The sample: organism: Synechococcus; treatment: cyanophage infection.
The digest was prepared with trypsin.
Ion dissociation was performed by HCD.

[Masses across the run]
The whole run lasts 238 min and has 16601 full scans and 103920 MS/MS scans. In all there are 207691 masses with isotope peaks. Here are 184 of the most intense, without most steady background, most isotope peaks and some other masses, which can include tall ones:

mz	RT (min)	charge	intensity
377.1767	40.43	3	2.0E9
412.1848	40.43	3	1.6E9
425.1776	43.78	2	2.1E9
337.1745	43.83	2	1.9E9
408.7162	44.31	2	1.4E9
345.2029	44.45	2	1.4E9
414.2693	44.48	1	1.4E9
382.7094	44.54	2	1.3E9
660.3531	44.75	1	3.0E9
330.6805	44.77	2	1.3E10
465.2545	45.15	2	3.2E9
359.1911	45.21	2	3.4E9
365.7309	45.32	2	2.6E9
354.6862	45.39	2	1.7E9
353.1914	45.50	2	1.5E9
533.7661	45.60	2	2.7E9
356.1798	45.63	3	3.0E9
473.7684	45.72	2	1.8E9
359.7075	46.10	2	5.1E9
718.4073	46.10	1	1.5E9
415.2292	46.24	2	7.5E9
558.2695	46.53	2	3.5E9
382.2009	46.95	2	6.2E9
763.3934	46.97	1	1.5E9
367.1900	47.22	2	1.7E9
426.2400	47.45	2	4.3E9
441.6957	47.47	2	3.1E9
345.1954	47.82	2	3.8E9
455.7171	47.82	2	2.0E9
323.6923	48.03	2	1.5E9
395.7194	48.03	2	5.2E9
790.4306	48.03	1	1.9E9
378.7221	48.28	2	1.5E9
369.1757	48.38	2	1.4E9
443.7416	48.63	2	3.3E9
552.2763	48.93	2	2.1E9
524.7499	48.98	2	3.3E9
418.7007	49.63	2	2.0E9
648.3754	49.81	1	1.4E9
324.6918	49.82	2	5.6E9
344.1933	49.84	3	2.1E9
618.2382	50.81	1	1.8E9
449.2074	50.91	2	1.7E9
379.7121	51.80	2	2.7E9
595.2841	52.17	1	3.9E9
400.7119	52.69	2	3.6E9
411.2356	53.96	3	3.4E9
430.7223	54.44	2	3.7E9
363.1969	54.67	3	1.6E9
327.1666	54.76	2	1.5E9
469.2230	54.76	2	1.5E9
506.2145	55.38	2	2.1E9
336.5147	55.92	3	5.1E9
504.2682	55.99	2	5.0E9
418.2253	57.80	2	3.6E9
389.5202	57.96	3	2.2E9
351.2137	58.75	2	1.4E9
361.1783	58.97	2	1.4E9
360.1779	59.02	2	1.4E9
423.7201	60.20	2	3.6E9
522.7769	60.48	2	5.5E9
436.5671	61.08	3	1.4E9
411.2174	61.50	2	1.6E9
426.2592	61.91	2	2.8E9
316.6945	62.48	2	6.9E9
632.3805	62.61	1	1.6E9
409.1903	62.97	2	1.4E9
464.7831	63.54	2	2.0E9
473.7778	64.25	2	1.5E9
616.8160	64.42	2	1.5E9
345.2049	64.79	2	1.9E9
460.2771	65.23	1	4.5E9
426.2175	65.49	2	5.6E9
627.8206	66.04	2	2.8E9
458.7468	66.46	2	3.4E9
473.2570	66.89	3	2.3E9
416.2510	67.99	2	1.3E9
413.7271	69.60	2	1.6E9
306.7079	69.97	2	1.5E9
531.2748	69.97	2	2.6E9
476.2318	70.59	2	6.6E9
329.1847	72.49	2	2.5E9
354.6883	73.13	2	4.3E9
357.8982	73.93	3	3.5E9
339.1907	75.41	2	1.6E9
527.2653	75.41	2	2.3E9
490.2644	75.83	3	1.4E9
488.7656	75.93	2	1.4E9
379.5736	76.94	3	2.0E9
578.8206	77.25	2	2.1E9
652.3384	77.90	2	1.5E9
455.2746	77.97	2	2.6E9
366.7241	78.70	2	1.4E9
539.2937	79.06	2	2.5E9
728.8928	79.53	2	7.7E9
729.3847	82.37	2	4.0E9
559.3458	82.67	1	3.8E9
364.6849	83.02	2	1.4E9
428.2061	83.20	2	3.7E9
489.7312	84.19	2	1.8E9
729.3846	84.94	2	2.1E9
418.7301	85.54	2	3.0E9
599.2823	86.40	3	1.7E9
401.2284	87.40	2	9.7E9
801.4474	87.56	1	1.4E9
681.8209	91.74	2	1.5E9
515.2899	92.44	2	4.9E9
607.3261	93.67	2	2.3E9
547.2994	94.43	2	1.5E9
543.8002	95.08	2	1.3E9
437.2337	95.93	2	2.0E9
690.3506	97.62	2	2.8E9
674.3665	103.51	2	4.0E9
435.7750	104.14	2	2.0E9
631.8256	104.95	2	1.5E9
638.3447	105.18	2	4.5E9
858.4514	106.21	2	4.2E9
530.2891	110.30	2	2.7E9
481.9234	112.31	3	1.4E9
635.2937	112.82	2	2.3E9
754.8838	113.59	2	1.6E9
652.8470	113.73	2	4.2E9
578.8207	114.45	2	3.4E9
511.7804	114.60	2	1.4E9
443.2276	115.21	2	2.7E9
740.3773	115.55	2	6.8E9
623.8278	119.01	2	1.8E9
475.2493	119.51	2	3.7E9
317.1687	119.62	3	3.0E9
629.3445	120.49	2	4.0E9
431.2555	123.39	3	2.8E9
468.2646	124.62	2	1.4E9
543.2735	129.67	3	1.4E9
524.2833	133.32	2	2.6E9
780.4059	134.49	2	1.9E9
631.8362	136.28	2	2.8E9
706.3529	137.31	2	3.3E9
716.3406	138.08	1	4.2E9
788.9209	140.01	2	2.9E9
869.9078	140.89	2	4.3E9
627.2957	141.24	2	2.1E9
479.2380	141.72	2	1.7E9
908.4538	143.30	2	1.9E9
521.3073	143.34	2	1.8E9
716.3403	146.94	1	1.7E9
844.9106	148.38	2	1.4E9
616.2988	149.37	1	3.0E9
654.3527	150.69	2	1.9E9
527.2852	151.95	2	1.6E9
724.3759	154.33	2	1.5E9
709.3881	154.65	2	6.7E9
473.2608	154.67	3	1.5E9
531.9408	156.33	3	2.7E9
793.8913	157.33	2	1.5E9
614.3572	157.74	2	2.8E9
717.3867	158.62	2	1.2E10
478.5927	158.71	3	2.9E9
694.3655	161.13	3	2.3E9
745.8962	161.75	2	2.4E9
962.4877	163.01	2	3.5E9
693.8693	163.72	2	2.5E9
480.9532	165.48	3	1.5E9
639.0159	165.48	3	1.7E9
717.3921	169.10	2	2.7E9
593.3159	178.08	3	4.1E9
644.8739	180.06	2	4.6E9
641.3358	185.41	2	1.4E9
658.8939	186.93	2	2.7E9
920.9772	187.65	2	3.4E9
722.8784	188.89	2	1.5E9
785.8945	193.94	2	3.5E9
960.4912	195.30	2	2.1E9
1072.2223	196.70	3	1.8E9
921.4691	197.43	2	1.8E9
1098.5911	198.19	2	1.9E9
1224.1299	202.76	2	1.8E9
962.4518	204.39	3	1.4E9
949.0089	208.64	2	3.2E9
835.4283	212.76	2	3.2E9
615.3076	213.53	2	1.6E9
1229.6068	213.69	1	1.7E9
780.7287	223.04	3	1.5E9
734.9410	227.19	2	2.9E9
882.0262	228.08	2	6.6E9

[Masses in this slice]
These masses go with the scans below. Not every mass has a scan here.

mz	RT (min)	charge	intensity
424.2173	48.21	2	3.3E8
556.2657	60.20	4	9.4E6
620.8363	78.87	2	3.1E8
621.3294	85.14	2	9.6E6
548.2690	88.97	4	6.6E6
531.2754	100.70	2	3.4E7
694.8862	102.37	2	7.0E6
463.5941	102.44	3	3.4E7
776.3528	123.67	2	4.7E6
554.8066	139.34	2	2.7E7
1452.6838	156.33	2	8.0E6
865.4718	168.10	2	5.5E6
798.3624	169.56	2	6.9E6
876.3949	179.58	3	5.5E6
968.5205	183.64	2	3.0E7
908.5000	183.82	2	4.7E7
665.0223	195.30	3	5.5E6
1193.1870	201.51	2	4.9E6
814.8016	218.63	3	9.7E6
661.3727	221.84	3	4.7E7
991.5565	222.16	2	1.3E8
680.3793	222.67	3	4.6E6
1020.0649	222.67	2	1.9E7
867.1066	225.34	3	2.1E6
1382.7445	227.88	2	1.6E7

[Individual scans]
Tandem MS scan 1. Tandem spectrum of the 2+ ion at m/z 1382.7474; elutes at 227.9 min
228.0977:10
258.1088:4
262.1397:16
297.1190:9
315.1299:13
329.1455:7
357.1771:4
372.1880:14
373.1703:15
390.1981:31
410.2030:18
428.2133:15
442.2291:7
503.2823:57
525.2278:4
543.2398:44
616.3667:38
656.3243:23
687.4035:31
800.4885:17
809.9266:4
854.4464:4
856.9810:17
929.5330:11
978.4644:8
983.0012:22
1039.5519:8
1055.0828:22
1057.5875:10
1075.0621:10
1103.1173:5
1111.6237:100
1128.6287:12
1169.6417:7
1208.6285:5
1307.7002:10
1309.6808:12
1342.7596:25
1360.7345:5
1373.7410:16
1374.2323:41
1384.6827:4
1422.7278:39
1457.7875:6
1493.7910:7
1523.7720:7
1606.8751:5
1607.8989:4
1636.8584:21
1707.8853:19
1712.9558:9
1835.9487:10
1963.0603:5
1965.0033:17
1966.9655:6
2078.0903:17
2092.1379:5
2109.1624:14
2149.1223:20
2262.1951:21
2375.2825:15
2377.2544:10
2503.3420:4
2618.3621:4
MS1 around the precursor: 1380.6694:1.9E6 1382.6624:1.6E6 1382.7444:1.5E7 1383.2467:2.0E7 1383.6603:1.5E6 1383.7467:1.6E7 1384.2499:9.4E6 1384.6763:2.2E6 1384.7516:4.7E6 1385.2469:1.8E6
Peak assignments: 2109.16 (y19); 1055.08 (y19++); 854.45 (b8); 1493.79 (b14); 1606.88 (b15); 1963.06 (b19); 1636.86 (y15-NH3); 2092.14 (y19-NH3); 2503.34 (y23-H2O); 1373.74 (precursor-NH3++); 1374.23 (precursor-NH3++ isotope)
Assignment: LEALLDQAQQAGRVLIGGEINRDQR picked at isotope +1
Posterior probability: 55%

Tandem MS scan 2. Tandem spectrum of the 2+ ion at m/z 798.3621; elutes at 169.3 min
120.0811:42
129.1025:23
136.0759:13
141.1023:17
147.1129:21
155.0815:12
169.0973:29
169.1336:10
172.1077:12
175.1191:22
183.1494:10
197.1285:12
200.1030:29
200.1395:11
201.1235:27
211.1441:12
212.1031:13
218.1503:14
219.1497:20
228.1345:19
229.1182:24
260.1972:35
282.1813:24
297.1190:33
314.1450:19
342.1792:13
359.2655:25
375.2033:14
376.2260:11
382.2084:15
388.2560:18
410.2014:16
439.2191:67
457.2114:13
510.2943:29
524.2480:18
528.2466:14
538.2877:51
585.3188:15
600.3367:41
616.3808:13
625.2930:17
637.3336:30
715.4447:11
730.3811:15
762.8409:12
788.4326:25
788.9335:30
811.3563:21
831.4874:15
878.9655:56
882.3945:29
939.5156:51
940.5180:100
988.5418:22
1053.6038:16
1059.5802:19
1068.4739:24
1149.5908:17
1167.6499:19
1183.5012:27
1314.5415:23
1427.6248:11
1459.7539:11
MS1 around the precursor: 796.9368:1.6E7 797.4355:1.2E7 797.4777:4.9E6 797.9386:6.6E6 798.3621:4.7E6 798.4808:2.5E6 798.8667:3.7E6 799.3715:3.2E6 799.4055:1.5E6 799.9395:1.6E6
Peak assignments: 175.12 (y1); 524.25 (y4); 625.29 (y5); 811.36 (y7); 882.39 (y8); 1068.47 (y9); 1183.50 (y10); 1314.54 (y11); 1427.62 (y12); 762.84 (y13++); 169.10 (b2); 282.18 (b3); 528.25 (b5); 141.10 (a2); 457.21 (int PLMD); 136.08 (imm(Y))
Assignment: APLMDWAADTYGER
Posterior probability: 99%

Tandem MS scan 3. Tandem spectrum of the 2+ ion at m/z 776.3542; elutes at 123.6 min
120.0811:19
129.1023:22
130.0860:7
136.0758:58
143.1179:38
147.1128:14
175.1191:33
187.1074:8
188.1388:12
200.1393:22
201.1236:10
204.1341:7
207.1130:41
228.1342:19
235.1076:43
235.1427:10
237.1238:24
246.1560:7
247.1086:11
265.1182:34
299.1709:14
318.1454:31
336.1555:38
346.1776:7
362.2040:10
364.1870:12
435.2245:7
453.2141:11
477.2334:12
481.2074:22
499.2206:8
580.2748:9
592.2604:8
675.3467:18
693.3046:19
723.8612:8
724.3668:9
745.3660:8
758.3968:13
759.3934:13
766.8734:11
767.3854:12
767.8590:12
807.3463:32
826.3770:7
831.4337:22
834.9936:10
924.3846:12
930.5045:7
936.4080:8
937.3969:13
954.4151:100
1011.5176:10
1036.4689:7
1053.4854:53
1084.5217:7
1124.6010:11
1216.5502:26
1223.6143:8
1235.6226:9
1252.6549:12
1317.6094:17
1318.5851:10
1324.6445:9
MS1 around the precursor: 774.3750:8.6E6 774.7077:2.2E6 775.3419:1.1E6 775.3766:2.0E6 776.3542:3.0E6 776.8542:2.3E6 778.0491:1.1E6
Peak assignments: 147.11 (y1); 362.20 (y3); 477.23 (y4); 592.26 (y5); 693.30 (y6); 807.35 (y7); 954.42 (y8); 1053.49 (y9); 1216.55 (y10); 1317.61 (y11); 235.11 (b2); 336.16 (b3); 499.22 (b4); 745.37 (b6); 129.10 (y1-H2O); 130.09 (y1-NH3); 936.41 (y8-H2O); 937.40 (y8-NH3); 1036.47 (y9-NH3); 318.15 (b3-H2O); 481.21 (b4-H2O); 580.27 (b5-H2O); 207.11 (a2); 237.12 (int YT-CO); 247.11 (int YT-H2O); 265.12 (int YT); 346.18 (int TYV-H2O); 364.19 (int TYV); 120.08 (imm(F)); 136.08 (imm(Y))
Assignment: AYTYVFNTDDNTK
Posterior probability: 99%

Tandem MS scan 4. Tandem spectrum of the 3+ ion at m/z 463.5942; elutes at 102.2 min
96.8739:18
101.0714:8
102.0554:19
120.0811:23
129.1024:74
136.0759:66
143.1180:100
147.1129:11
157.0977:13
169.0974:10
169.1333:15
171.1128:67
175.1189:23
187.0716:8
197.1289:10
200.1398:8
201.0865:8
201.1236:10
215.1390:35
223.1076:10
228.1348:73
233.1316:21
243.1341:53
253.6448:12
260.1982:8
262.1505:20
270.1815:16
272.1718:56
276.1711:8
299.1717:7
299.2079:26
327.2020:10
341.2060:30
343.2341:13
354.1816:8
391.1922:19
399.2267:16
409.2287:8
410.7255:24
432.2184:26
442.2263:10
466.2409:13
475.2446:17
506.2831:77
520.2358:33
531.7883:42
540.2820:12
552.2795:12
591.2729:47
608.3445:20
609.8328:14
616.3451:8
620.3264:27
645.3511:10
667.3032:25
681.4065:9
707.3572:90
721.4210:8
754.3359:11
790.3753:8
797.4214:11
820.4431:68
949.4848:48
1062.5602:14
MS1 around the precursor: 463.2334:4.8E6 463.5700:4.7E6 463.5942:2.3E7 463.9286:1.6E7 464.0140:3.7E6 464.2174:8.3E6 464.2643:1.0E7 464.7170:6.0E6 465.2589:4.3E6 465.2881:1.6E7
Peak assignments: 175.12 (y1); 272.17 (y2); 409.23 (y3); 506.28 (y4); 253.64 (y4++); 620.33 (y5); 707.36 (y6); 354.18 (y6++); 820.44 (y7); 410.73 (y7++); 949.48 (y8); 475.24 (y8++); 1062.56 (y9); 531.79 (y9++); 609.83 (y11++); 645.35 (y12++); 171.11 (b2); 228.13 (b3); 327.20 (b4); 466.24 (y8-H2O++); 143.12 (a2); 200.14 (a3); 299.21 (a4); 129.10 (int GV-CO); 157.10 (int GV); 201.12 (int IS); 215.14 (int LE-CO); 243.13 (int LE); 270.18 (int GVL); 399.23 (int GVLE); 102.06 (imm(E))
Assignment: VAGVLEISNPHPR
Posterior probability: 99%

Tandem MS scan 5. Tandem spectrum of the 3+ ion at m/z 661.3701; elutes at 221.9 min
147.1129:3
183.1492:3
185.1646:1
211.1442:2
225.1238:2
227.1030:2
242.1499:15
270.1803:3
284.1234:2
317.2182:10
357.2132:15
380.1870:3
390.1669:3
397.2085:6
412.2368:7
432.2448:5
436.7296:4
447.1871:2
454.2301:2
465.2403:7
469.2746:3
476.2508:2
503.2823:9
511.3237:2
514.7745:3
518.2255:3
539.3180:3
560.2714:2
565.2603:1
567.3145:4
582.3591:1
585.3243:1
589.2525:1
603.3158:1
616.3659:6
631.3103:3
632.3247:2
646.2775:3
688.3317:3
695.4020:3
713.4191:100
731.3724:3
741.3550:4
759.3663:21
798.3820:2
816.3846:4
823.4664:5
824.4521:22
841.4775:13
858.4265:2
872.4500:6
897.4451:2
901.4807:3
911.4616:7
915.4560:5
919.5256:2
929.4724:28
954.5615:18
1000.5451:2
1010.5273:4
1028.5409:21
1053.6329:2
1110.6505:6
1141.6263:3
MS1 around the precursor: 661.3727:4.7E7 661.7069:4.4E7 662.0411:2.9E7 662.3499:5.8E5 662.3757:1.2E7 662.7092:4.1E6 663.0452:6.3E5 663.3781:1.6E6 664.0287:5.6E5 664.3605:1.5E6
Peak assignments: 147.11 (y1); 317.22 (y3); 432.24 (y4); 503.28 (y5); 616.37 (y6); 713.42 (y7); 357.21 (y7++); 841.48 (y8); 954.56 (y9); 1053.63 (y10); 1110.65 (y11); 397.21 (b4); 560.27 (b5); 631.31 (b6); 688.33 (b7); 759.37 (b8); 872.45 (b9); 929.47 (b10); 1028.54 (b11); 1141.63 (b12); 695.40 (y7-H2O); 823.47 (y8-H2O); 824.45 (y8-NH3); 412.24 (y8-H2O++); 469.27 (y9-NH3++); 741.36 (b8-H2O); 911.46 (b10-H2O); 1010.53 (b11-H2O); 603.32 (a6); 731.37 (a8); 901.48 (a10); 1000.55 (a11); 183.15 (int PL-CO); 211.14 (int PL); 227.10 (int PE); 242.15 (int LQ); 270.18 (int LGV); 284.12 (int GPE); 390.17 (int PEY); 447.19 (int GPEY); 454.23 (int PLADG); 518.23 (int PEYAG); 567.31 (int PLADGL)
Assignment: IGPEYAGALGVLQPLADGLK
Posterior probability: 99%

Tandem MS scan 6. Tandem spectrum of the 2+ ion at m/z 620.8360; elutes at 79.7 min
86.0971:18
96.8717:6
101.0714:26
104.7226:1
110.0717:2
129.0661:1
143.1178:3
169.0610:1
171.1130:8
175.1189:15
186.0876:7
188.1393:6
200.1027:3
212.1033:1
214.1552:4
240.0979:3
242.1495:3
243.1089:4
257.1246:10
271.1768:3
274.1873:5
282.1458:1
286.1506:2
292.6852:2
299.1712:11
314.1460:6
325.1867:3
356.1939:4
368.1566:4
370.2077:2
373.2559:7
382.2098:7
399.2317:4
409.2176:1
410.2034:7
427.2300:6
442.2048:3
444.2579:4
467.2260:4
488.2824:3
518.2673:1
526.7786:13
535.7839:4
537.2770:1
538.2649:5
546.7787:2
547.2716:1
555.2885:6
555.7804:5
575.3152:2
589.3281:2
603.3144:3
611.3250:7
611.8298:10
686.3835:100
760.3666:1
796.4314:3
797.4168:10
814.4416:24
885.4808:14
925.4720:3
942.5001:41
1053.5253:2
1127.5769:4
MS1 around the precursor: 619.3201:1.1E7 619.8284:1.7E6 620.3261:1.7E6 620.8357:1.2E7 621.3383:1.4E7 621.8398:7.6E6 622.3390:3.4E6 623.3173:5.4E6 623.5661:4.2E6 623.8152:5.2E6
Peak assignments: 175.12 (y1); 274.19 (y2); 373.26 (y3); 488.28 (y4); 589.33 (y5); 686.38 (y6); 814.44 (y7); 885.48 (y8); 942.50 (y9); 535.78 (y10++); 1127.58 (y11); 171.11 (b2); 299.17 (b3); 356.19 (b4); 427.23 (b5); 555.29 (b6); 796.43 (y7-H2O); 797.42 (y7-NH3); 925.47 (y9-NH3); 1053.53 (y10-NH3); 526.78 (y10-H2O++); 555.78 (y11-NH3++); 282.15 (b3-NH3); 409.22 (b5-H2O); 410.20 (b5-NH3); 537.28 (b6-H2O); 538.26 (b6-NH3); 143.12 (a2); 271.18 (a3); 399.23 (a5); 611.83 (precursor-H2O++); 129.07 (int GA); 186.09 (int GQ); 200.10 (int AQ); 243.11 (int GQG); 257.12 (int QGA); 314.15 (int GQGA); 86.10 (imm(L/I)); 101.07 (imm(Q))
Assignment: LGQGAQPTDVVR
Posterior probability: 99%

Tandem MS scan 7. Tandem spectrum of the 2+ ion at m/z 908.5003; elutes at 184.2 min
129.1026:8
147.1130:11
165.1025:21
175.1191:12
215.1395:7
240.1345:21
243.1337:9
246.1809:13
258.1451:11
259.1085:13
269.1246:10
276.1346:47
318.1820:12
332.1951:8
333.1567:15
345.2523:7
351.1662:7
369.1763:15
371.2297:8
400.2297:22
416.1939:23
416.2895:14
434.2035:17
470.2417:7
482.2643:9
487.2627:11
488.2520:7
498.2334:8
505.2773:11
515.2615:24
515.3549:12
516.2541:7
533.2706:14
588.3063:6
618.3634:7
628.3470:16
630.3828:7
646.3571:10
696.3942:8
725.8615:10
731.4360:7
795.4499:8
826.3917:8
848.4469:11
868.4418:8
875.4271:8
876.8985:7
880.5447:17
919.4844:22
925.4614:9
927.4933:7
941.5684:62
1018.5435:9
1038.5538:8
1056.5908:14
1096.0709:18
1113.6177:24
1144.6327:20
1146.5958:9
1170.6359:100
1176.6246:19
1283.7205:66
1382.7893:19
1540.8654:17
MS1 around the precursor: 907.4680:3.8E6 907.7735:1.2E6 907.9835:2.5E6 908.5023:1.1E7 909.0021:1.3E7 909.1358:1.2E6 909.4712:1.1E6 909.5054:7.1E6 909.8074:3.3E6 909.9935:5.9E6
Peak assignments: 147.11 (y1); 246.18 (y2); 345.25 (y3); 416.29 (y4); 515.35 (y5); 630.38 (y6); 731.44 (y7); 941.57 (y9); 1056.59 (y10); 1113.62 (y11); 1170.64 (y12); 1283.72 (y13); 1382.79 (y14); 1540.87 (y16); 276.13 (b2); 333.16 (b3); 434.20 (b4); 533.27 (b5); 646.36 (b6); 875.43 (b9); 129.10 (y1-H2O); 259.11 (b2-NH3); 416.19 (b4-H2O); 515.26 (b5-H2O); 628.35 (b6-H2O); 505.28 (a5); 618.36 (a6); 215.14 (int LT); 240.13 (int GTV-H2O); 258.15 (int GTV); 371.23 (int GTVL)
Assignment: FQGTVLGGDPLTDVAVVK
Posterior probability: 99%

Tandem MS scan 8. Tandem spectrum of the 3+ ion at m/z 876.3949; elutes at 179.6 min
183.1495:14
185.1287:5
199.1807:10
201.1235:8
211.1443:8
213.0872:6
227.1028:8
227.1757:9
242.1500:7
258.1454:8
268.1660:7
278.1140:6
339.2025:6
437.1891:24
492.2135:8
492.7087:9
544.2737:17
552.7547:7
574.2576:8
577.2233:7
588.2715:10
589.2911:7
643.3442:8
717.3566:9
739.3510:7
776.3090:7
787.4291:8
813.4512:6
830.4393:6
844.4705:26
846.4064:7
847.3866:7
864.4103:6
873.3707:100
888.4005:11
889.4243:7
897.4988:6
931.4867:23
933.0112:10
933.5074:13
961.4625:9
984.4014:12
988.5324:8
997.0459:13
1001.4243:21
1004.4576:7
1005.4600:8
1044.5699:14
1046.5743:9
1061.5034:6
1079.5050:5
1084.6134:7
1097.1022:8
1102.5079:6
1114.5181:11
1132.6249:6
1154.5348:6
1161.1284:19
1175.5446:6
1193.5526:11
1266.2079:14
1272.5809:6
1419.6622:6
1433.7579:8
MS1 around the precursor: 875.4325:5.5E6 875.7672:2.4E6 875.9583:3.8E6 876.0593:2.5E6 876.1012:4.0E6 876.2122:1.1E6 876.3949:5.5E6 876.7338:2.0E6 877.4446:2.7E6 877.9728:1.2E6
Peak assignments: nothing assigned
Assignment: no reliable match

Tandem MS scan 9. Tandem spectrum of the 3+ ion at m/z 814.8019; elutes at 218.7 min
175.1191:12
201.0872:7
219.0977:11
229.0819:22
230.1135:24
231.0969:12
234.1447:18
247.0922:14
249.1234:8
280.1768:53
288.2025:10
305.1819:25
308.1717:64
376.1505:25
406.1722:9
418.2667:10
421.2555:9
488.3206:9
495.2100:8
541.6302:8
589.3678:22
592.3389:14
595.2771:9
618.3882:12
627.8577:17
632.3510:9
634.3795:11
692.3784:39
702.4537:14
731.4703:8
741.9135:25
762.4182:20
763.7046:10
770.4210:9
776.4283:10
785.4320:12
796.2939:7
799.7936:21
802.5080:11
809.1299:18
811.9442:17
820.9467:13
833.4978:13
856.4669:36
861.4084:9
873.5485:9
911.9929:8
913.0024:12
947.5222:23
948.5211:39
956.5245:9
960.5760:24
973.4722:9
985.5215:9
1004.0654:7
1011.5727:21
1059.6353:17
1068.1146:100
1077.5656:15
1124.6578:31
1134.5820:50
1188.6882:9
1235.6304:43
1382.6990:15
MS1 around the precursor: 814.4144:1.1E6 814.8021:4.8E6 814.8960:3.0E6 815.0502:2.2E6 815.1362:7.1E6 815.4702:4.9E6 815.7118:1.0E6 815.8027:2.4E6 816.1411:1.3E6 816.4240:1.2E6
Peak assignments: 234.14 (y2); 305.18 (y3); 418.27 (y4); 618.39 (y6); 731.47 (y7); 802.51 (y8); 873.55 (y9); 960.58 (y10); 1059.64 (y11); 1188.69 (y12); 1011.57 (y20++); 1068.11 (y21++); 1124.66 (y22++); 308.17 (b2); 421.26 (b3); 634.38 (b5); 592.34 (b10++); 627.86 (b11++); 692.38 (b12++); 741.91 (b13++); 785.43 (b14++); 820.95 (b15++); 856.47 (b16++); 913.00 (b17++); 956.52 (b18++); 776.43 (b14-H2O++); 811.94 (b15-H2O++); 947.52 (b18-H2O++); 1004.07 (b19-H2O++); 280.18 (a2); 809.13 (precursor-NH3+++); 201.09 (int AE); 230.11 (int SAA)
Assignment: H(+57.02)LLGRPPINQAEVSAAISLIASK
Posterior probability: 75%
Other contenders: (+57.02)-HLLGRPPINQAEVSAAISLIASK, probability 15%
Same sequence; the site is what is uncertain.

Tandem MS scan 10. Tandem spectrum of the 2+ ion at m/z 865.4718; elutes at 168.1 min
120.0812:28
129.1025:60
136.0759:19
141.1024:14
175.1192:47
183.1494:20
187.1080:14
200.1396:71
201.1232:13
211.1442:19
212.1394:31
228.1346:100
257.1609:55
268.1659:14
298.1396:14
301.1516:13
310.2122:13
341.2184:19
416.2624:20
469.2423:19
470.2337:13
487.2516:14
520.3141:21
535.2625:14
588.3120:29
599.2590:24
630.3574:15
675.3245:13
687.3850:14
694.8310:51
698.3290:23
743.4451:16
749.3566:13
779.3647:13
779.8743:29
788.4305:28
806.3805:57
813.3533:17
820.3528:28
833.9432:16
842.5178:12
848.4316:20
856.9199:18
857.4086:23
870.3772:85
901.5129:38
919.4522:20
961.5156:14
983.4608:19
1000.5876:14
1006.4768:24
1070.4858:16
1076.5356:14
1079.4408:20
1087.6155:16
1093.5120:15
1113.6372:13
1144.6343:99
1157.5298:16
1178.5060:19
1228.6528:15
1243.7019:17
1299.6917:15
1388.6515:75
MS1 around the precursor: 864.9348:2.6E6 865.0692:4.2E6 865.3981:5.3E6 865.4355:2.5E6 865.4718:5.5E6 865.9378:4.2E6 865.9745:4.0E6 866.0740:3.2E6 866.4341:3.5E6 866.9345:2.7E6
Peak assignments: 175.12 (y1); 416.26 (y4); 588.31 (y6); 687.39 (y7); 788.43 (y8); 901.51 (y9); 1000.59 (y10); 1087.62 (y11); 1144.63 (y12); 1243.70 (y13); 187.11 (b2); 487.25 (b5); 268.17 (b3-H2O); 469.24 (b5-H2O); 301.15 (int VSN)
Assignment: VSVSNVGSVLTVGDGIAR
Posterior probability: 90%

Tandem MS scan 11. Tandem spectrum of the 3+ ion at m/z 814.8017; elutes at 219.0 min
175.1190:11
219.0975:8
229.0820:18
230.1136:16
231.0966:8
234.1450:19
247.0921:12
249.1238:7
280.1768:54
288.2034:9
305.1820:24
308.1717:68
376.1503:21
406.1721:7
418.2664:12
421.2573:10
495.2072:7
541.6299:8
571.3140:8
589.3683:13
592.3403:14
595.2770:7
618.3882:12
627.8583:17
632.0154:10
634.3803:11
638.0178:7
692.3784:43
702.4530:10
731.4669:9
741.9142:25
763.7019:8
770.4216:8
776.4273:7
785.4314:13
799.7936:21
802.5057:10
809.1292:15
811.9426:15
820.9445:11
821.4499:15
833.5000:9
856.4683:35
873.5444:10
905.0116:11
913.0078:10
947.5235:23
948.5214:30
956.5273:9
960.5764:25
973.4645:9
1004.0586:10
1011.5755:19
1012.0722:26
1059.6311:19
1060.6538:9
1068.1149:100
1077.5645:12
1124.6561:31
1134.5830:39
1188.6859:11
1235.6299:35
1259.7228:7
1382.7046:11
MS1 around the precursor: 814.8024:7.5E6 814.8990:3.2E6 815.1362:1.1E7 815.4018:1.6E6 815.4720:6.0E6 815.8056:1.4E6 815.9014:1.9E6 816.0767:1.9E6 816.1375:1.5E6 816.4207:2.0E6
Peak assignments: 234.15 (y2); 305.18 (y3); 418.27 (y4); 618.39 (y6); 731.47 (y7); 802.51 (y8); 873.54 (y9); 960.58 (y10); 1188.69 (y12); 1259.72 (y13); 905.01 (y18++); 1011.58 (y20++); 1068.11 (y21++); 1124.66 (y22++); 308.17 (b2); 421.26 (b3); 634.38 (b5); 592.34 (b10++); 627.86 (b11++); 692.38 (b12++); 741.91 (b13++); 785.43 (b14++); 820.94 (b15++); 856.47 (b16++); 913.01 (b17++); 956.53 (b18++); 776.43 (b14-H2O++); 811.94 (b15-H2O++); 947.52 (b18-H2O++); 1004.06 (b19-H2O++); 280.18 (a2); 809.13 (precursor-NH3+++); 230.11 (int SAA); 821.45 (b15++ isotope); 1012.07 (y20++ isotope)
Assignment: H(+57.02)LLGRPPINQAEVSAAISLIASK
Posterior probability: 75%
Other contenders: (+57.02)-HLLGRPPINQAEVSAAISLIASK, probability 15%
Same sequence; the site is what is uncertain.

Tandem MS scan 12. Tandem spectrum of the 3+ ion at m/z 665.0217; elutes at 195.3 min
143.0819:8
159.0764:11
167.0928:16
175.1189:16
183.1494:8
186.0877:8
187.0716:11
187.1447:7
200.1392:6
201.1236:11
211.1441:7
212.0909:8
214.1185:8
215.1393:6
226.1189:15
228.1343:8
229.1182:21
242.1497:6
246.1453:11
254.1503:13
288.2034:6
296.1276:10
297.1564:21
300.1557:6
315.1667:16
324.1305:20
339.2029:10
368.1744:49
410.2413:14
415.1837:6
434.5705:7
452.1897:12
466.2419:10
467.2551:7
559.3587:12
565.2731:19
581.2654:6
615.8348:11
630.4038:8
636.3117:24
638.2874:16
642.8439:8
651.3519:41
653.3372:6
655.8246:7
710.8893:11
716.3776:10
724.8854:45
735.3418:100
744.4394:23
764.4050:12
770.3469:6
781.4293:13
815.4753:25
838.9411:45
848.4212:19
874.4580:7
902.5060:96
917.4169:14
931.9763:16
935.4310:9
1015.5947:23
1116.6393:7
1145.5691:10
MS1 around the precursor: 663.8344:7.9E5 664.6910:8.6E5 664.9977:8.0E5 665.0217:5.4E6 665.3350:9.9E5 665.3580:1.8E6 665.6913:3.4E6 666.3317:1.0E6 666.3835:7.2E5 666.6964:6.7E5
Peak assignments: 246.15 (y2); 324.13 (b2); 452.19 (b4); 565.27 (b5); 636.31 (b6); 764.41 (b7); 615.83 (b11++); 651.35 (b12++); 724.89 (b13++); 781.43 (b14++); 838.94 (b15++); 874.46 (b16++); 228.13 (y2-H2O); 229.12 (y2-NH3); 300.16 (y3-NH3); 415.18 (y4-NH3); 642.84 (b12-NH3++); 716.38 (b13-NH3++); 167.09 (a1); 242.15 (int GAI); 339.20 (int PQL)
Assignment: H(+57.02)EGAIAKPQLQAFLDANL
Posterior probability: 55%
Other contenders: HE(+57.02)GAIAKPQLQAFLDANL, probability 10%; (+57.02)-HEGAIAKPQLQAFLDANL, probability 10%
Same sequence; the site is what is uncertain.

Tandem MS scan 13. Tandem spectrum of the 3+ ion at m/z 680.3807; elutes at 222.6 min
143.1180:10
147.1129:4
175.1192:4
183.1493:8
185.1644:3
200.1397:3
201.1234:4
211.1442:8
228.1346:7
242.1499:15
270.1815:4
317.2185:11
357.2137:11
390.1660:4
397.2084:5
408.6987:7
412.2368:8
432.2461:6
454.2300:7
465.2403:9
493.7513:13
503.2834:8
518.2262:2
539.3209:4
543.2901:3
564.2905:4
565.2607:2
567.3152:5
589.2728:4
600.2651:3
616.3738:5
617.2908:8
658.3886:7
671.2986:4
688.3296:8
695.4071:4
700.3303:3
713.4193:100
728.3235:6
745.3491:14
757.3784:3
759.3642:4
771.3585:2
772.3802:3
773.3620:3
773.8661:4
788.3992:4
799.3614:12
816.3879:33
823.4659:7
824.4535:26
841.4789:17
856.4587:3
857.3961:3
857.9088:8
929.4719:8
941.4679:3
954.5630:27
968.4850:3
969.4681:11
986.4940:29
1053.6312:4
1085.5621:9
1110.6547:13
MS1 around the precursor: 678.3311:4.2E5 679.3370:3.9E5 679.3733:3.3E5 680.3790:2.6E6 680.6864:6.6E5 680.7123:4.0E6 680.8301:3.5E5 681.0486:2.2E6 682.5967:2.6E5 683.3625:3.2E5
Against scan 5, this peptide measures about 57.03 Da heavier. Shared peaks include that scan's y4, y5, y7, y7++, y8, y9, y10 and y11. Shifted by that mass: that scan's b4 to 454.23, b5 to 617.29, b6 to 688.33, b7 to 745.35, b8 to 816.39.
Peak assignments: 147.11 (y1); 317.22 (y3); 432.25 (y4); 503.28 (y5); 713.42 (y7); 357.21 (y7++); 841.48 (y8); 954.56 (y9); 1053.63 (y10); 1110.65 (y11); 228.13 (b2); 454.23 (b4); 617.29 (b5); 688.33 (b6); 745.35 (b7); 816.39 (b8); 929.47 (b9); 986.49 (b10); 1085.56 (b11); 695.41 (y7-H2O); 823.47 (y8-H2O); 824.45 (y8-NH3); 412.24 (y8-H2O++); 968.49 (b10-H2O); 143.12 (a1); 200.14 (a2); 788.40 (a8); 183.15 (int PL-CO); 211.14 (int PL); 242.15 (int LQ); 270.18 (int LGV); 390.17 (int PEY); 397.21 (int PLAD); 518.23 (int PEYAG); 567.32 (int PLADGL)
Assignment: (+57.02)-IGPEYAGALGVLQPLADGLK
Posterior probability: 55%

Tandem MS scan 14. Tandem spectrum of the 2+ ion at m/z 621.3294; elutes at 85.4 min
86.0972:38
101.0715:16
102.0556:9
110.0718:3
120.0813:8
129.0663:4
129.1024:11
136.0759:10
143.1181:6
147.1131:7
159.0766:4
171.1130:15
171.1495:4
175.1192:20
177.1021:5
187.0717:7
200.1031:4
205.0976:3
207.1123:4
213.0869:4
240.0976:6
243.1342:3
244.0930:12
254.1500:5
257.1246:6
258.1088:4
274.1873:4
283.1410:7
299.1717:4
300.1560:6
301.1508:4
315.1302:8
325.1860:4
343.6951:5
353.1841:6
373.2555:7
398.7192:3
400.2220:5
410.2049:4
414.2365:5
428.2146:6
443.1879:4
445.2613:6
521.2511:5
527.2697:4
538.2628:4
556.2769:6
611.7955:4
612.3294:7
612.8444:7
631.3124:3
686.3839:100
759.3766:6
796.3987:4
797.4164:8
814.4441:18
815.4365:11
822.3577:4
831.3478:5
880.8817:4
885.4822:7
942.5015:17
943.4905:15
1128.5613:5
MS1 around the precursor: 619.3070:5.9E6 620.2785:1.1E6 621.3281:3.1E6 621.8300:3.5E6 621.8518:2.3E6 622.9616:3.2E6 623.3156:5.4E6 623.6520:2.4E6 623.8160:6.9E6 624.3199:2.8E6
Compared with scan 6, the neutral mass is about 0.99 Da heavier. The peaks in common include that scan's b2, y1, y2, y3, y6, y7, y8 and y9. Shifted by that mass: that scan's b3 to 300.16, b5 to 428.21, b6 to 556.28, y11 to 1128.56.
Peak assignments: 175.12 (y1); 274.19 (y2); 373.26 (y3); 686.38 (y6); 343.70 (y6++); 814.44 (y7); 885.48 (y8); 942.50 (y9); 1128.56 (y11); 171.11 (b2); 300.16 (b3); 428.21 (b5); 556.28 (b6); 797.42 (y7-NH3); 398.72 (y7-H2O++); 527.27 (y10-H2O++); 410.20 (b5-H2O); 538.26 (b6-H2O); 143.12 (a2); 400.22 (a5); 612.33 (precursor-H2O++); 129.07 (int GA); 159.08 (int GQ(+0.98)-CO); 187.07 (int GQ(+0.98)); 200.10 (int AQ); 244.09 (int GQ(+0.98)G); 257.12 (int GAQ); 258.11 (int Q(+0.98)GA); 315.13 (int GQ(+0.98)GA); 86.10 (imm(L/I)); 101.07 (imm(Q))
Assignment: LGQ(+0.98)GAQPTDVVR
Posterior probability: 98%

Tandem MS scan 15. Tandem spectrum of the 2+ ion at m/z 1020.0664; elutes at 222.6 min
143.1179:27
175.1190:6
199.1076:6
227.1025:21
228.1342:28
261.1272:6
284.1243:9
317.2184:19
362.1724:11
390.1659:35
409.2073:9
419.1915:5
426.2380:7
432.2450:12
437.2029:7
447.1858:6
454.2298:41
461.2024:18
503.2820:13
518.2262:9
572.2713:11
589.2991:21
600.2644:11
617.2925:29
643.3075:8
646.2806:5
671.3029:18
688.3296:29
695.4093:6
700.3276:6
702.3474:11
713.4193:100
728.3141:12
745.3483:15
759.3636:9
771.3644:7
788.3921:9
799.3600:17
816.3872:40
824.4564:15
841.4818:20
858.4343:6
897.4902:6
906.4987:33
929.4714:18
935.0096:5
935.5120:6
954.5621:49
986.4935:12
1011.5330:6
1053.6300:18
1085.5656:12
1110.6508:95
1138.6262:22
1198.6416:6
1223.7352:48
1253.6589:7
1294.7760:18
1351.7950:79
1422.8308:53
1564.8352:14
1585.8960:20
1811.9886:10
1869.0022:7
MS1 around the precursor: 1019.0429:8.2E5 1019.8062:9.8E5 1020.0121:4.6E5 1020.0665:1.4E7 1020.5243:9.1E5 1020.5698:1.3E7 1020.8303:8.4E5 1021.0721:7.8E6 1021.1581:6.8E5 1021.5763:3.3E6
Relative to scan 5, the neutral mass is about 57.03 Da heavier. Recurring here: scan 5's y3, y4, y5, y7, y8, y9, y10 and y11. Shifted by that mass: scan 5's b4 to 454.23, b5 to 617.29, b6 to 688.33, b7 to 745.35, b8 to 816.39.
Peak assignments: 317.22 (y3); 432.25 (y4); 503.28 (y5); 713.42 (y7); 841.48 (y8); 954.56 (y9); 1053.63 (y10); 1110.65 (y11); 1223.74 (y12); 1294.78 (y13); 1351.80 (y14); 1422.83 (y15); 1585.90 (y16); 1811.99 (y18); 906.50 (y18++); 1869.00 (y19); 935.01 (y19++); 228.13 (b2); 454.23 (b4); 617.29 (b5); 688.33 (b6); 745.35 (b7); 816.39 (b8); 929.47 (b9); 986.49 (b10); 1085.57 (b11); 1198.64 (b12); 695.41 (y7-H2O); 824.46 (y8-NH3); 897.49 (y18-H2O++); 143.12 (a1); 426.24 (a4); 589.30 (a5); 788.39 (a8); 199.11 (int PE-CO); 227.10 (int PE); 284.12 (int GPE); 390.17 (int PEY); 447.19 (int GPEY); 461.20 (int PEYA); 518.23 (int PEYAG); 935.51 (y19++ isotope)
Assignment: (+57.02)-IGPEYAGALGVLQPLADGLK
Posterior probability: 60%

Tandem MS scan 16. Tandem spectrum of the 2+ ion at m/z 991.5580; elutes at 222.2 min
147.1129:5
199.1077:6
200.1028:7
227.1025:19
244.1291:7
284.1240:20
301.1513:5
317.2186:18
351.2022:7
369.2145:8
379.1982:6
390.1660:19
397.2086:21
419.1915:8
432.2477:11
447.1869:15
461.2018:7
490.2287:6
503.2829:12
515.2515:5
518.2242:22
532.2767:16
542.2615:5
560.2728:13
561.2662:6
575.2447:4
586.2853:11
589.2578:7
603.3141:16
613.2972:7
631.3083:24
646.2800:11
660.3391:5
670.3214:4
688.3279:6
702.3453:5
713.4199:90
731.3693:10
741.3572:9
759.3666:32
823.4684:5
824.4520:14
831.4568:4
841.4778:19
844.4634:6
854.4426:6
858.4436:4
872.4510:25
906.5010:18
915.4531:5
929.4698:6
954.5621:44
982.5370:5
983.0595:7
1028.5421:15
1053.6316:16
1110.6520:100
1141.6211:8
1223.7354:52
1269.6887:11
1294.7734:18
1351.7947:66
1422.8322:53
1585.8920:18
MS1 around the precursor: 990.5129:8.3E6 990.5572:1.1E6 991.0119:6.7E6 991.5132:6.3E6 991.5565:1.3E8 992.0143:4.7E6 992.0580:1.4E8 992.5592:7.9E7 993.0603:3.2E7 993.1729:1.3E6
The same neutral mass as scan 5, at another charge and at about the same time. Shared peaks include that scan's y3, y4, y5, y7, y8, y9, y10 and y11.
Peak assignments: 147.11 (y1); 317.22 (y3); 432.25 (y4); 503.28 (y5); 713.42 (y7); 841.48 (y8); 954.56 (y9); 1053.63 (y10); 1110.65 (y11); 1223.74 (y12); 1294.77 (y13); 1351.79 (y14); 1422.83 (y15); 1585.89 (y16); 906.50 (y18++); 397.21 (b4); 560.27 (b5); 631.31 (b6); 688.33 (b7); 759.37 (b8); 872.45 (b9); 929.47 (b10); 1028.54 (b11); 1141.62 (b12); 1269.69 (b13); 823.47 (y8-H2O); 824.45 (y8-NH3); 379.20 (b4-H2O); 542.26 (b5-H2O); 613.30 (b6-H2O); 670.32 (b7-H2O); 741.36 (b8-H2O); 854.44 (b9-H2O); 369.21 (a4); 532.28 (a5); 603.31 (a6); 660.34 (a7); 731.37 (a8); 199.11 (int PE-CO); 200.10 (int AGA); 227.10 (int PE); 284.12 (int GPE); 390.17 (int PEY); 447.19 (int GPEY); 461.20 (int PEYA); 518.22 (int PEYAG); 589.26 (int PEYAGA)
Assignment: IGPEYAGALGVLQPLADGLK
Posterior probability: 99%

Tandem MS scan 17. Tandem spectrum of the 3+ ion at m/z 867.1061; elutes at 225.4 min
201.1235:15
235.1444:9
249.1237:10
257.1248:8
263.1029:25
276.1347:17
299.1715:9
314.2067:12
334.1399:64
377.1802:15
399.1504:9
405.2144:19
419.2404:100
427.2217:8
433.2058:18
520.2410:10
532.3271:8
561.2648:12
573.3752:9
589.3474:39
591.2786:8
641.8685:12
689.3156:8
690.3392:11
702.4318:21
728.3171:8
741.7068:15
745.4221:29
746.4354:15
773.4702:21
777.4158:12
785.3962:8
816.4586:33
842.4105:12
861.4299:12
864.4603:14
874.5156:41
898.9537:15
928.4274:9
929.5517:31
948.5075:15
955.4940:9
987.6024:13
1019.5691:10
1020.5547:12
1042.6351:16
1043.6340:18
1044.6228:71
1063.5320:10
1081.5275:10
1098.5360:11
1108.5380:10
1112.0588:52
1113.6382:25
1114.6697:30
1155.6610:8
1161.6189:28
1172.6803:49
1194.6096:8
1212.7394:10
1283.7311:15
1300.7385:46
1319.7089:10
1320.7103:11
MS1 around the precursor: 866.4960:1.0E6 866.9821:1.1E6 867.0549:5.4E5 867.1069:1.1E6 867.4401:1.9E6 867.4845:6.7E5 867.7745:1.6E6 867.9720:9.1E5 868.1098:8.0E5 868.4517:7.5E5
Peak assignments: 928.43 (y7); 1098.54 (y9); 842.41 (y15++); 898.95 (y16++); 955.49 (y17++); 1063.53 (y19++); 1112.06 (y20++); 276.13 (b3); 377.18 (b4); 561.26 (b6); 861.43 (precursor-NH3+++)
Assignment: GAFTPSEILDLASQAGLHDC(+57.02)VLER
Posterior probability: 90%
Looks chimeric with: FDAVQQGLTALGIPFR, charge 2, m/z 866.98; its peaks: 263.10 (b2); 334.14 (b3); 419.24 (y3); 433.21 (b4); 532.33 (y4); 589.35 (y5); 702.43 (y6); 773.47 (y7); 874.52 (y8); 987.60 (y9); 1044.62 (y10); 1172.68 (y11); 1300.74 (y12)

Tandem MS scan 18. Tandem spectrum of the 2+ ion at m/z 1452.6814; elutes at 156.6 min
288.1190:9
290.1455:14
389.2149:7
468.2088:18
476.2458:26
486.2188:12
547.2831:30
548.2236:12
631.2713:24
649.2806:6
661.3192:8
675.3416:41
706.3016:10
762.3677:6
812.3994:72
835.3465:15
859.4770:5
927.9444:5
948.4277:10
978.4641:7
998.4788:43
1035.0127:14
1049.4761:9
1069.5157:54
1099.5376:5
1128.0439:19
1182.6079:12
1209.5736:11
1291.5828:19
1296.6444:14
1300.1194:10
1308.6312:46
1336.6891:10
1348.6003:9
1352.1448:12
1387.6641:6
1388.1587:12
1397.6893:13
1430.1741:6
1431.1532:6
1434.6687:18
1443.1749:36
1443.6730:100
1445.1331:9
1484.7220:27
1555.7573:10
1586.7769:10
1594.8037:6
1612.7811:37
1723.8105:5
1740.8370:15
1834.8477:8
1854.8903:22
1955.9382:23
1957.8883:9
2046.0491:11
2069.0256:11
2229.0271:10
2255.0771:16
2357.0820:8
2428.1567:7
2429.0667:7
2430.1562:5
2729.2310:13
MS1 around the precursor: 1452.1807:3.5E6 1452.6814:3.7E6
Peak assignments: 290.15 (y2); 389.21 (y3); 476.25 (y4); 547.28 (y5); 675.34 (y6); 812.40 (y7); 998.48 (y8); 1069.52 (y9); 1182.61 (y10); 1296.64 (y11); 1397.69 (y12); 1484.72 (y13); 1555.76 (y14); 1612.78 (y15); 1740.84 (y16); 1854.89 (y17); 927.94 (y17++); 1955.94 (y18); 978.46 (y18++); 2069.03 (y19); 1035.01 (y19++); 1099.54 (y20++); 2255.08 (y21); 1128.04 (y21++); 1209.57 (y22++); 1308.63 (y24++); 1352.14 (y25++); 1387.66 (y26++); 1723.81 (y16-NH3); 1300.12 (y24-NH3++); 1443.67 (precursor-H2O++); 661.32 (int PTYGEL); 1388.16 (y26++ isotope)
Assignment: (+43.01)-SASPTYGELTNQGASTNIAWHQASVDR
Posterior probability: 45%

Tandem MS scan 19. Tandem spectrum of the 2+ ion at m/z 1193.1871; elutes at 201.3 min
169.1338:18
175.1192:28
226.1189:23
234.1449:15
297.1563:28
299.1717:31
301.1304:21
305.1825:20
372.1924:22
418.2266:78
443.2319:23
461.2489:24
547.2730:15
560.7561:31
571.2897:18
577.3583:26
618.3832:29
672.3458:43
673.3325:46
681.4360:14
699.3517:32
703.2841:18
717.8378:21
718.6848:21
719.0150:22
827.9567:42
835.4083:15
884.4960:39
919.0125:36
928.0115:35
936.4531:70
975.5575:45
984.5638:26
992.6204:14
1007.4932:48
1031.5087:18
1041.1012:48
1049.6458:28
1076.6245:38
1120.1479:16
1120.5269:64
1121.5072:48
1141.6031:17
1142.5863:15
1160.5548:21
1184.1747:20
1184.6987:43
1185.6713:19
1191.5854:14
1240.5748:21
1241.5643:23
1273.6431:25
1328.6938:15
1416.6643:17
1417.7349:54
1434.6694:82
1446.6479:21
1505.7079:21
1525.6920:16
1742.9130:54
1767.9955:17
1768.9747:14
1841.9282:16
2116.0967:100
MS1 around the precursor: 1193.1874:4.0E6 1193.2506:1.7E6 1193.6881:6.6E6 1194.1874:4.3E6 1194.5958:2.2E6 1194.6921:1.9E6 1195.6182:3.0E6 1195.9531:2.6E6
Peak assignments: 234.14 (y2); 305.18 (y3); 618.38 (y6); 577.36 (b5); 827.96 (b16++); 1768.00 (b17); 884.50 (b17++); 928.01 (b18++); 984.56 (b19++); 1041.10 (b20++); 1076.62 (b21++); 1120.15 (b22++); 919.01 (b18-H2O++); 975.56 (b19-H2O++); 1184.17 (precursor-H2O++)
Assignment: HLLGRPPINQAEVSAAISLIASK
Posterior probability: 90%

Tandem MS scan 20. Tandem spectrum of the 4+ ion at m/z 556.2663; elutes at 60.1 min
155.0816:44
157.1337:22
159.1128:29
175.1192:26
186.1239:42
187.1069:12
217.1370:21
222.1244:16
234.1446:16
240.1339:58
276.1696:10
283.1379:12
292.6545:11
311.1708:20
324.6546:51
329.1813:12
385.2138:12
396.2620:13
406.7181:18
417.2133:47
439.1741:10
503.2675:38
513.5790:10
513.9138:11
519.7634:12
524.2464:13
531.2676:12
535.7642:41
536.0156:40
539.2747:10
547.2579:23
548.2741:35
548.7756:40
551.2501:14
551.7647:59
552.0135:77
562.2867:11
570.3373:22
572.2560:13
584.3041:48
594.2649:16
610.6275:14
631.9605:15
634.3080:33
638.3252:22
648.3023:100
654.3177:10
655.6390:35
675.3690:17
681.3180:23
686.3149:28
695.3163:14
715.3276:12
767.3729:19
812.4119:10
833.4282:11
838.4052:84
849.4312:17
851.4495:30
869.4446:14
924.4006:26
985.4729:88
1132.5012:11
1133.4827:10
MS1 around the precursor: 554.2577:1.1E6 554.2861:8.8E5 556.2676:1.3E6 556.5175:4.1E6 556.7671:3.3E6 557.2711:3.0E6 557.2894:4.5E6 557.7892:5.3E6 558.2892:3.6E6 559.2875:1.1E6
Peak assignments: 551.25 (y4); 648.30 (y5); 324.65 (y5++); 417.21 (y7++); 531.27 (y9++); 594.26 (y15+++); 631.96 (y16+++); 655.64 (y17+++); 329.18 (b3); 695.32 (b12++); 584.30 (y5-CH4SO); 292.65 (y5-CH4SO++); 385.21 (y7-CH4SO++); 240.13 (b2-H2O); 311.17 (b3-H2O); 572.26 (b10-H2O++); 686.31 (b12-H2O++); 551.76 (precursor-H2O++++); 552.01 (precursor-NH3++++)
Assignment: EKAIEM(+15.99)GRDDLDGKPEQM(+15.99)K
Posterior probability: 90%

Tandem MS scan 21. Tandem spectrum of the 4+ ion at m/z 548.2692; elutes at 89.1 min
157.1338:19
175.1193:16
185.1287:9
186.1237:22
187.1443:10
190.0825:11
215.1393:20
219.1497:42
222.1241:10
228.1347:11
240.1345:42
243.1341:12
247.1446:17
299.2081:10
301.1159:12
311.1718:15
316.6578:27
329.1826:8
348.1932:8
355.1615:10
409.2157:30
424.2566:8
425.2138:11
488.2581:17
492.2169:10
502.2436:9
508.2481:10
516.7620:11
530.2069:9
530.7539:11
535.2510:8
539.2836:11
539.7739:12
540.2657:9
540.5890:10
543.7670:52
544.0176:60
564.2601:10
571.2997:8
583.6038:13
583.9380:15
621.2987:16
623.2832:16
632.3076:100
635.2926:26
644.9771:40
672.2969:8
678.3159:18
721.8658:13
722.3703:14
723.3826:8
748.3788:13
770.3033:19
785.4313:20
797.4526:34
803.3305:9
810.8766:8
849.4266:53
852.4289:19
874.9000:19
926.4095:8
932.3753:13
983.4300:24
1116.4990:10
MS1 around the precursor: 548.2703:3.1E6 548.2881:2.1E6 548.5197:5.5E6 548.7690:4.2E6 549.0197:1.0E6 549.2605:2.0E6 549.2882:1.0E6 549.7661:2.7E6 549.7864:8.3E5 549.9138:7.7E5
Relative to scan 20, the neutral mass is about 31.99 Da lighter. Shared peaks include that scan's b3. Moved by the same mass, divided by the ion's charge: scan 20's y15+++ to 583.60, y16+++ to 621.30, y17+++ to 644.98.
Peak assignments: 535.25 (y4); 632.31 (y5); 316.66 (y5++); 409.22 (y7++); 540.59 (y14+++); 874.90 (y15++); 583.60 (y15+++); 621.30 (y16+++); 644.98 (y17+++); 329.18 (b3); 240.13 (b2-H2O); 311.17 (b3-H2O); 424.26 (b4-H2O); 564.26 (b10-H2O++); 678.32 (b12-H2O++); 543.77 (precursor-H2O++++); 544.02 (precursor-NH3++++); 157.13 (int AI-CO); 185.13 (int AI); 186.12 (int GK); 215.14 (int IE-CO); 243.13 (int IE); 355.16 (int PEQ); 583.94 (y15+++ isotope)
Assignment: EKAIEMGRDDLDGKPEQMK
Posterior probability: 90%

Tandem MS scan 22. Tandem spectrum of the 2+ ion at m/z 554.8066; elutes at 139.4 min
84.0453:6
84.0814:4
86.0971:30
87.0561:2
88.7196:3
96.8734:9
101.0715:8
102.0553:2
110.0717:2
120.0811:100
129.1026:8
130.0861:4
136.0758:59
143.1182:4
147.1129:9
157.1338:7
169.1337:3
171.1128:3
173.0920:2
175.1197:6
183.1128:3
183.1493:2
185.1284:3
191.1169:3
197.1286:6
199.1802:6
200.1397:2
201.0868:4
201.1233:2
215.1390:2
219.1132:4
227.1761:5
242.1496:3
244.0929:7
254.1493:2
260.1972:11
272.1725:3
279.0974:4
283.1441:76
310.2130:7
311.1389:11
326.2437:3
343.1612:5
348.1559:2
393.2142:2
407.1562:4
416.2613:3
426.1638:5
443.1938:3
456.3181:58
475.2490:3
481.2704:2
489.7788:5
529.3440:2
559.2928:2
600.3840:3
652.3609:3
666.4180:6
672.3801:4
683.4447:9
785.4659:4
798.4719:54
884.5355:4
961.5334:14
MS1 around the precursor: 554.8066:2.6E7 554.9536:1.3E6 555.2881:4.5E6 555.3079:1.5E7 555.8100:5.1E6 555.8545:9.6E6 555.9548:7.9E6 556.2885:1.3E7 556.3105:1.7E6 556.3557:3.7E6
Peak assignments: 147.11 (y1); 260.20 (y2); 456.32 (y4); 683.44 (y6); 798.47 (y7); 961.53 (y8); 481.27 (y8++); 311.14 (b2); 426.16 (b3); 129.10 (y1-H2O); 130.09 (y1-NH3); 666.42 (y6-NH3); 283.14 (a2); 169.13 (int VP-CO); 197.13 (int VP); 244.09 (int DQ); 279.10 (int YD); 310.21 (int PVL); 343.16 (int DQV); 407.16 (int YDQ); 84.05 (imm(Q-NH3)); 84.08 (imm(K-NH3)); 86.10 (imm(L/I)); 101.07 (imm(Q)); 120.08 (imm(F)); 136.08 (imm(Y))
Assignment: FYDQVPVLK
Posterior probability: 99%

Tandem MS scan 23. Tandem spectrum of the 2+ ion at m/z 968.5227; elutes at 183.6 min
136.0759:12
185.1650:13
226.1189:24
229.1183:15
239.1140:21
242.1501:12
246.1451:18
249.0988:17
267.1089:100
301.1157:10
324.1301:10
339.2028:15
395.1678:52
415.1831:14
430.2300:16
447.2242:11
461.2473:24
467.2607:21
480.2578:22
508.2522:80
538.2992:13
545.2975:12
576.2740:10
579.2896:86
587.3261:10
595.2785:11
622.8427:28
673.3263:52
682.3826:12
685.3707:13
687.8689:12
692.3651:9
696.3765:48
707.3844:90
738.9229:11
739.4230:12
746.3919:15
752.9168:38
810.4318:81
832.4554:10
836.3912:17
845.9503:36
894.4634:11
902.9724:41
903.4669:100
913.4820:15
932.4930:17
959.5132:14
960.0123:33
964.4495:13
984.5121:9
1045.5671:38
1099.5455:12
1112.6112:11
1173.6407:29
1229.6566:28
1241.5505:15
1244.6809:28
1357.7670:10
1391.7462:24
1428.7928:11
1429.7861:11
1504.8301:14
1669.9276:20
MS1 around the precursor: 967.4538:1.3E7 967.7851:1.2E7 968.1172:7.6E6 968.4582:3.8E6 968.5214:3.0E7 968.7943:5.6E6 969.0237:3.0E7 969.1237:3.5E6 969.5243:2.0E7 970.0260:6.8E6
Peak assignments: 246.15 (y2); 545.30 (y5); 692.37 (y6); 1229.66 (y11); 1428.79 (y13); 1669.93 (y16); 267.11 (b2); 324.13 (b3); 395.17 (b4); 508.25 (b5); 579.29 (b6); 707.38 (b7); 932.49 (b9); 1173.64 (b11); 587.33 (b11++); 1244.68 (b12); 622.84 (b12++); 1391.75 (b13); 696.38 (b13++); 1504.83 (b14); 752.92 (b14++); 810.43 (b15++); 845.95 (b16++); 902.97 (b17++); 229.12 (y2-NH3); 415.18 (y4-NH3); 249.10 (b2-H2O); 687.87 (b13-NH3++); 894.46 (b17-NH3++); 239.11 (a2); 480.26 (a5); 959.51 (precursor-H2O++); 960.01 (precursor-NH3++); 226.12 (int PQ); 242.15 (int QL); 301.12 (int DAN); 339.20 (int PQL); 447.22 (int AFLD); 467.26 (int PQLQ); 538.30 (int PQLQA); 685.37 (int PQLQAF); 1429.79 (y13 isotope)
Assignment: HEGAIAKPQLQAFLDANL
Posterior probability: 99%

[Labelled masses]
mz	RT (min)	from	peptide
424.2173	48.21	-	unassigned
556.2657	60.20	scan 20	EKAIEM(+15.99)GRDDLDGKPEQM(+15.99)K
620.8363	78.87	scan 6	LGQGAQPTDVVR
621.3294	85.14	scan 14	LGQ(+0.98)GAQPTDVVR
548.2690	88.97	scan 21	EKAIEMGRDDLDGKPEQMK
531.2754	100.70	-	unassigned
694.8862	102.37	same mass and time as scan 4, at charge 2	VAGVLEISNPHPR
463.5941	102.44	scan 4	VAGVLEISNPHPR
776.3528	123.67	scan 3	AYTYVFNTDDNTK
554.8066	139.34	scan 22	FYDQVPVLK
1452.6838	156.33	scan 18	(+43.01)-SASPTYGELTNQGASTNIAWHQASVDR (only a guess)
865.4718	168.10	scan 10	VSVSNVGSVLTVGDGIAR
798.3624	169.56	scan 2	APLMDWAADTYGER
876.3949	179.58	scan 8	unassigned
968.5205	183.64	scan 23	HEGAIAKPQLQAFLDANL
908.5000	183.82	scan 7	FQGTVLGGDPLTDVAVVK
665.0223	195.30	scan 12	H(+57.02)EGAIAKPQLQAFLDANL (uncertain)
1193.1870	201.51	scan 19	HLLGRPPINQAEVSAAISLIASK
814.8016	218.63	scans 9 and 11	H(+57.02)LLGRPPINQAEVSAAISLIASK (site uncertain)
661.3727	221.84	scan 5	IGPEYAGALGVLQPLADGLK
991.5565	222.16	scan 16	IGPEYAGALGVLQPLADGLK
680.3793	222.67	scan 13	(+57.02)-IGPEYAGALGVLQPLADGLK (uncertain)
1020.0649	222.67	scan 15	(+57.02)-IGPEYAGALGVLQPLADGLK (uncertain)
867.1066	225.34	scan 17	GAFTPSEILDLASQAGLHDC(+57.02)VLER
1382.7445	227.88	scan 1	LEALLDQAQQAGRVLIGGEINRDQR picked at isotope +1 (uncertain)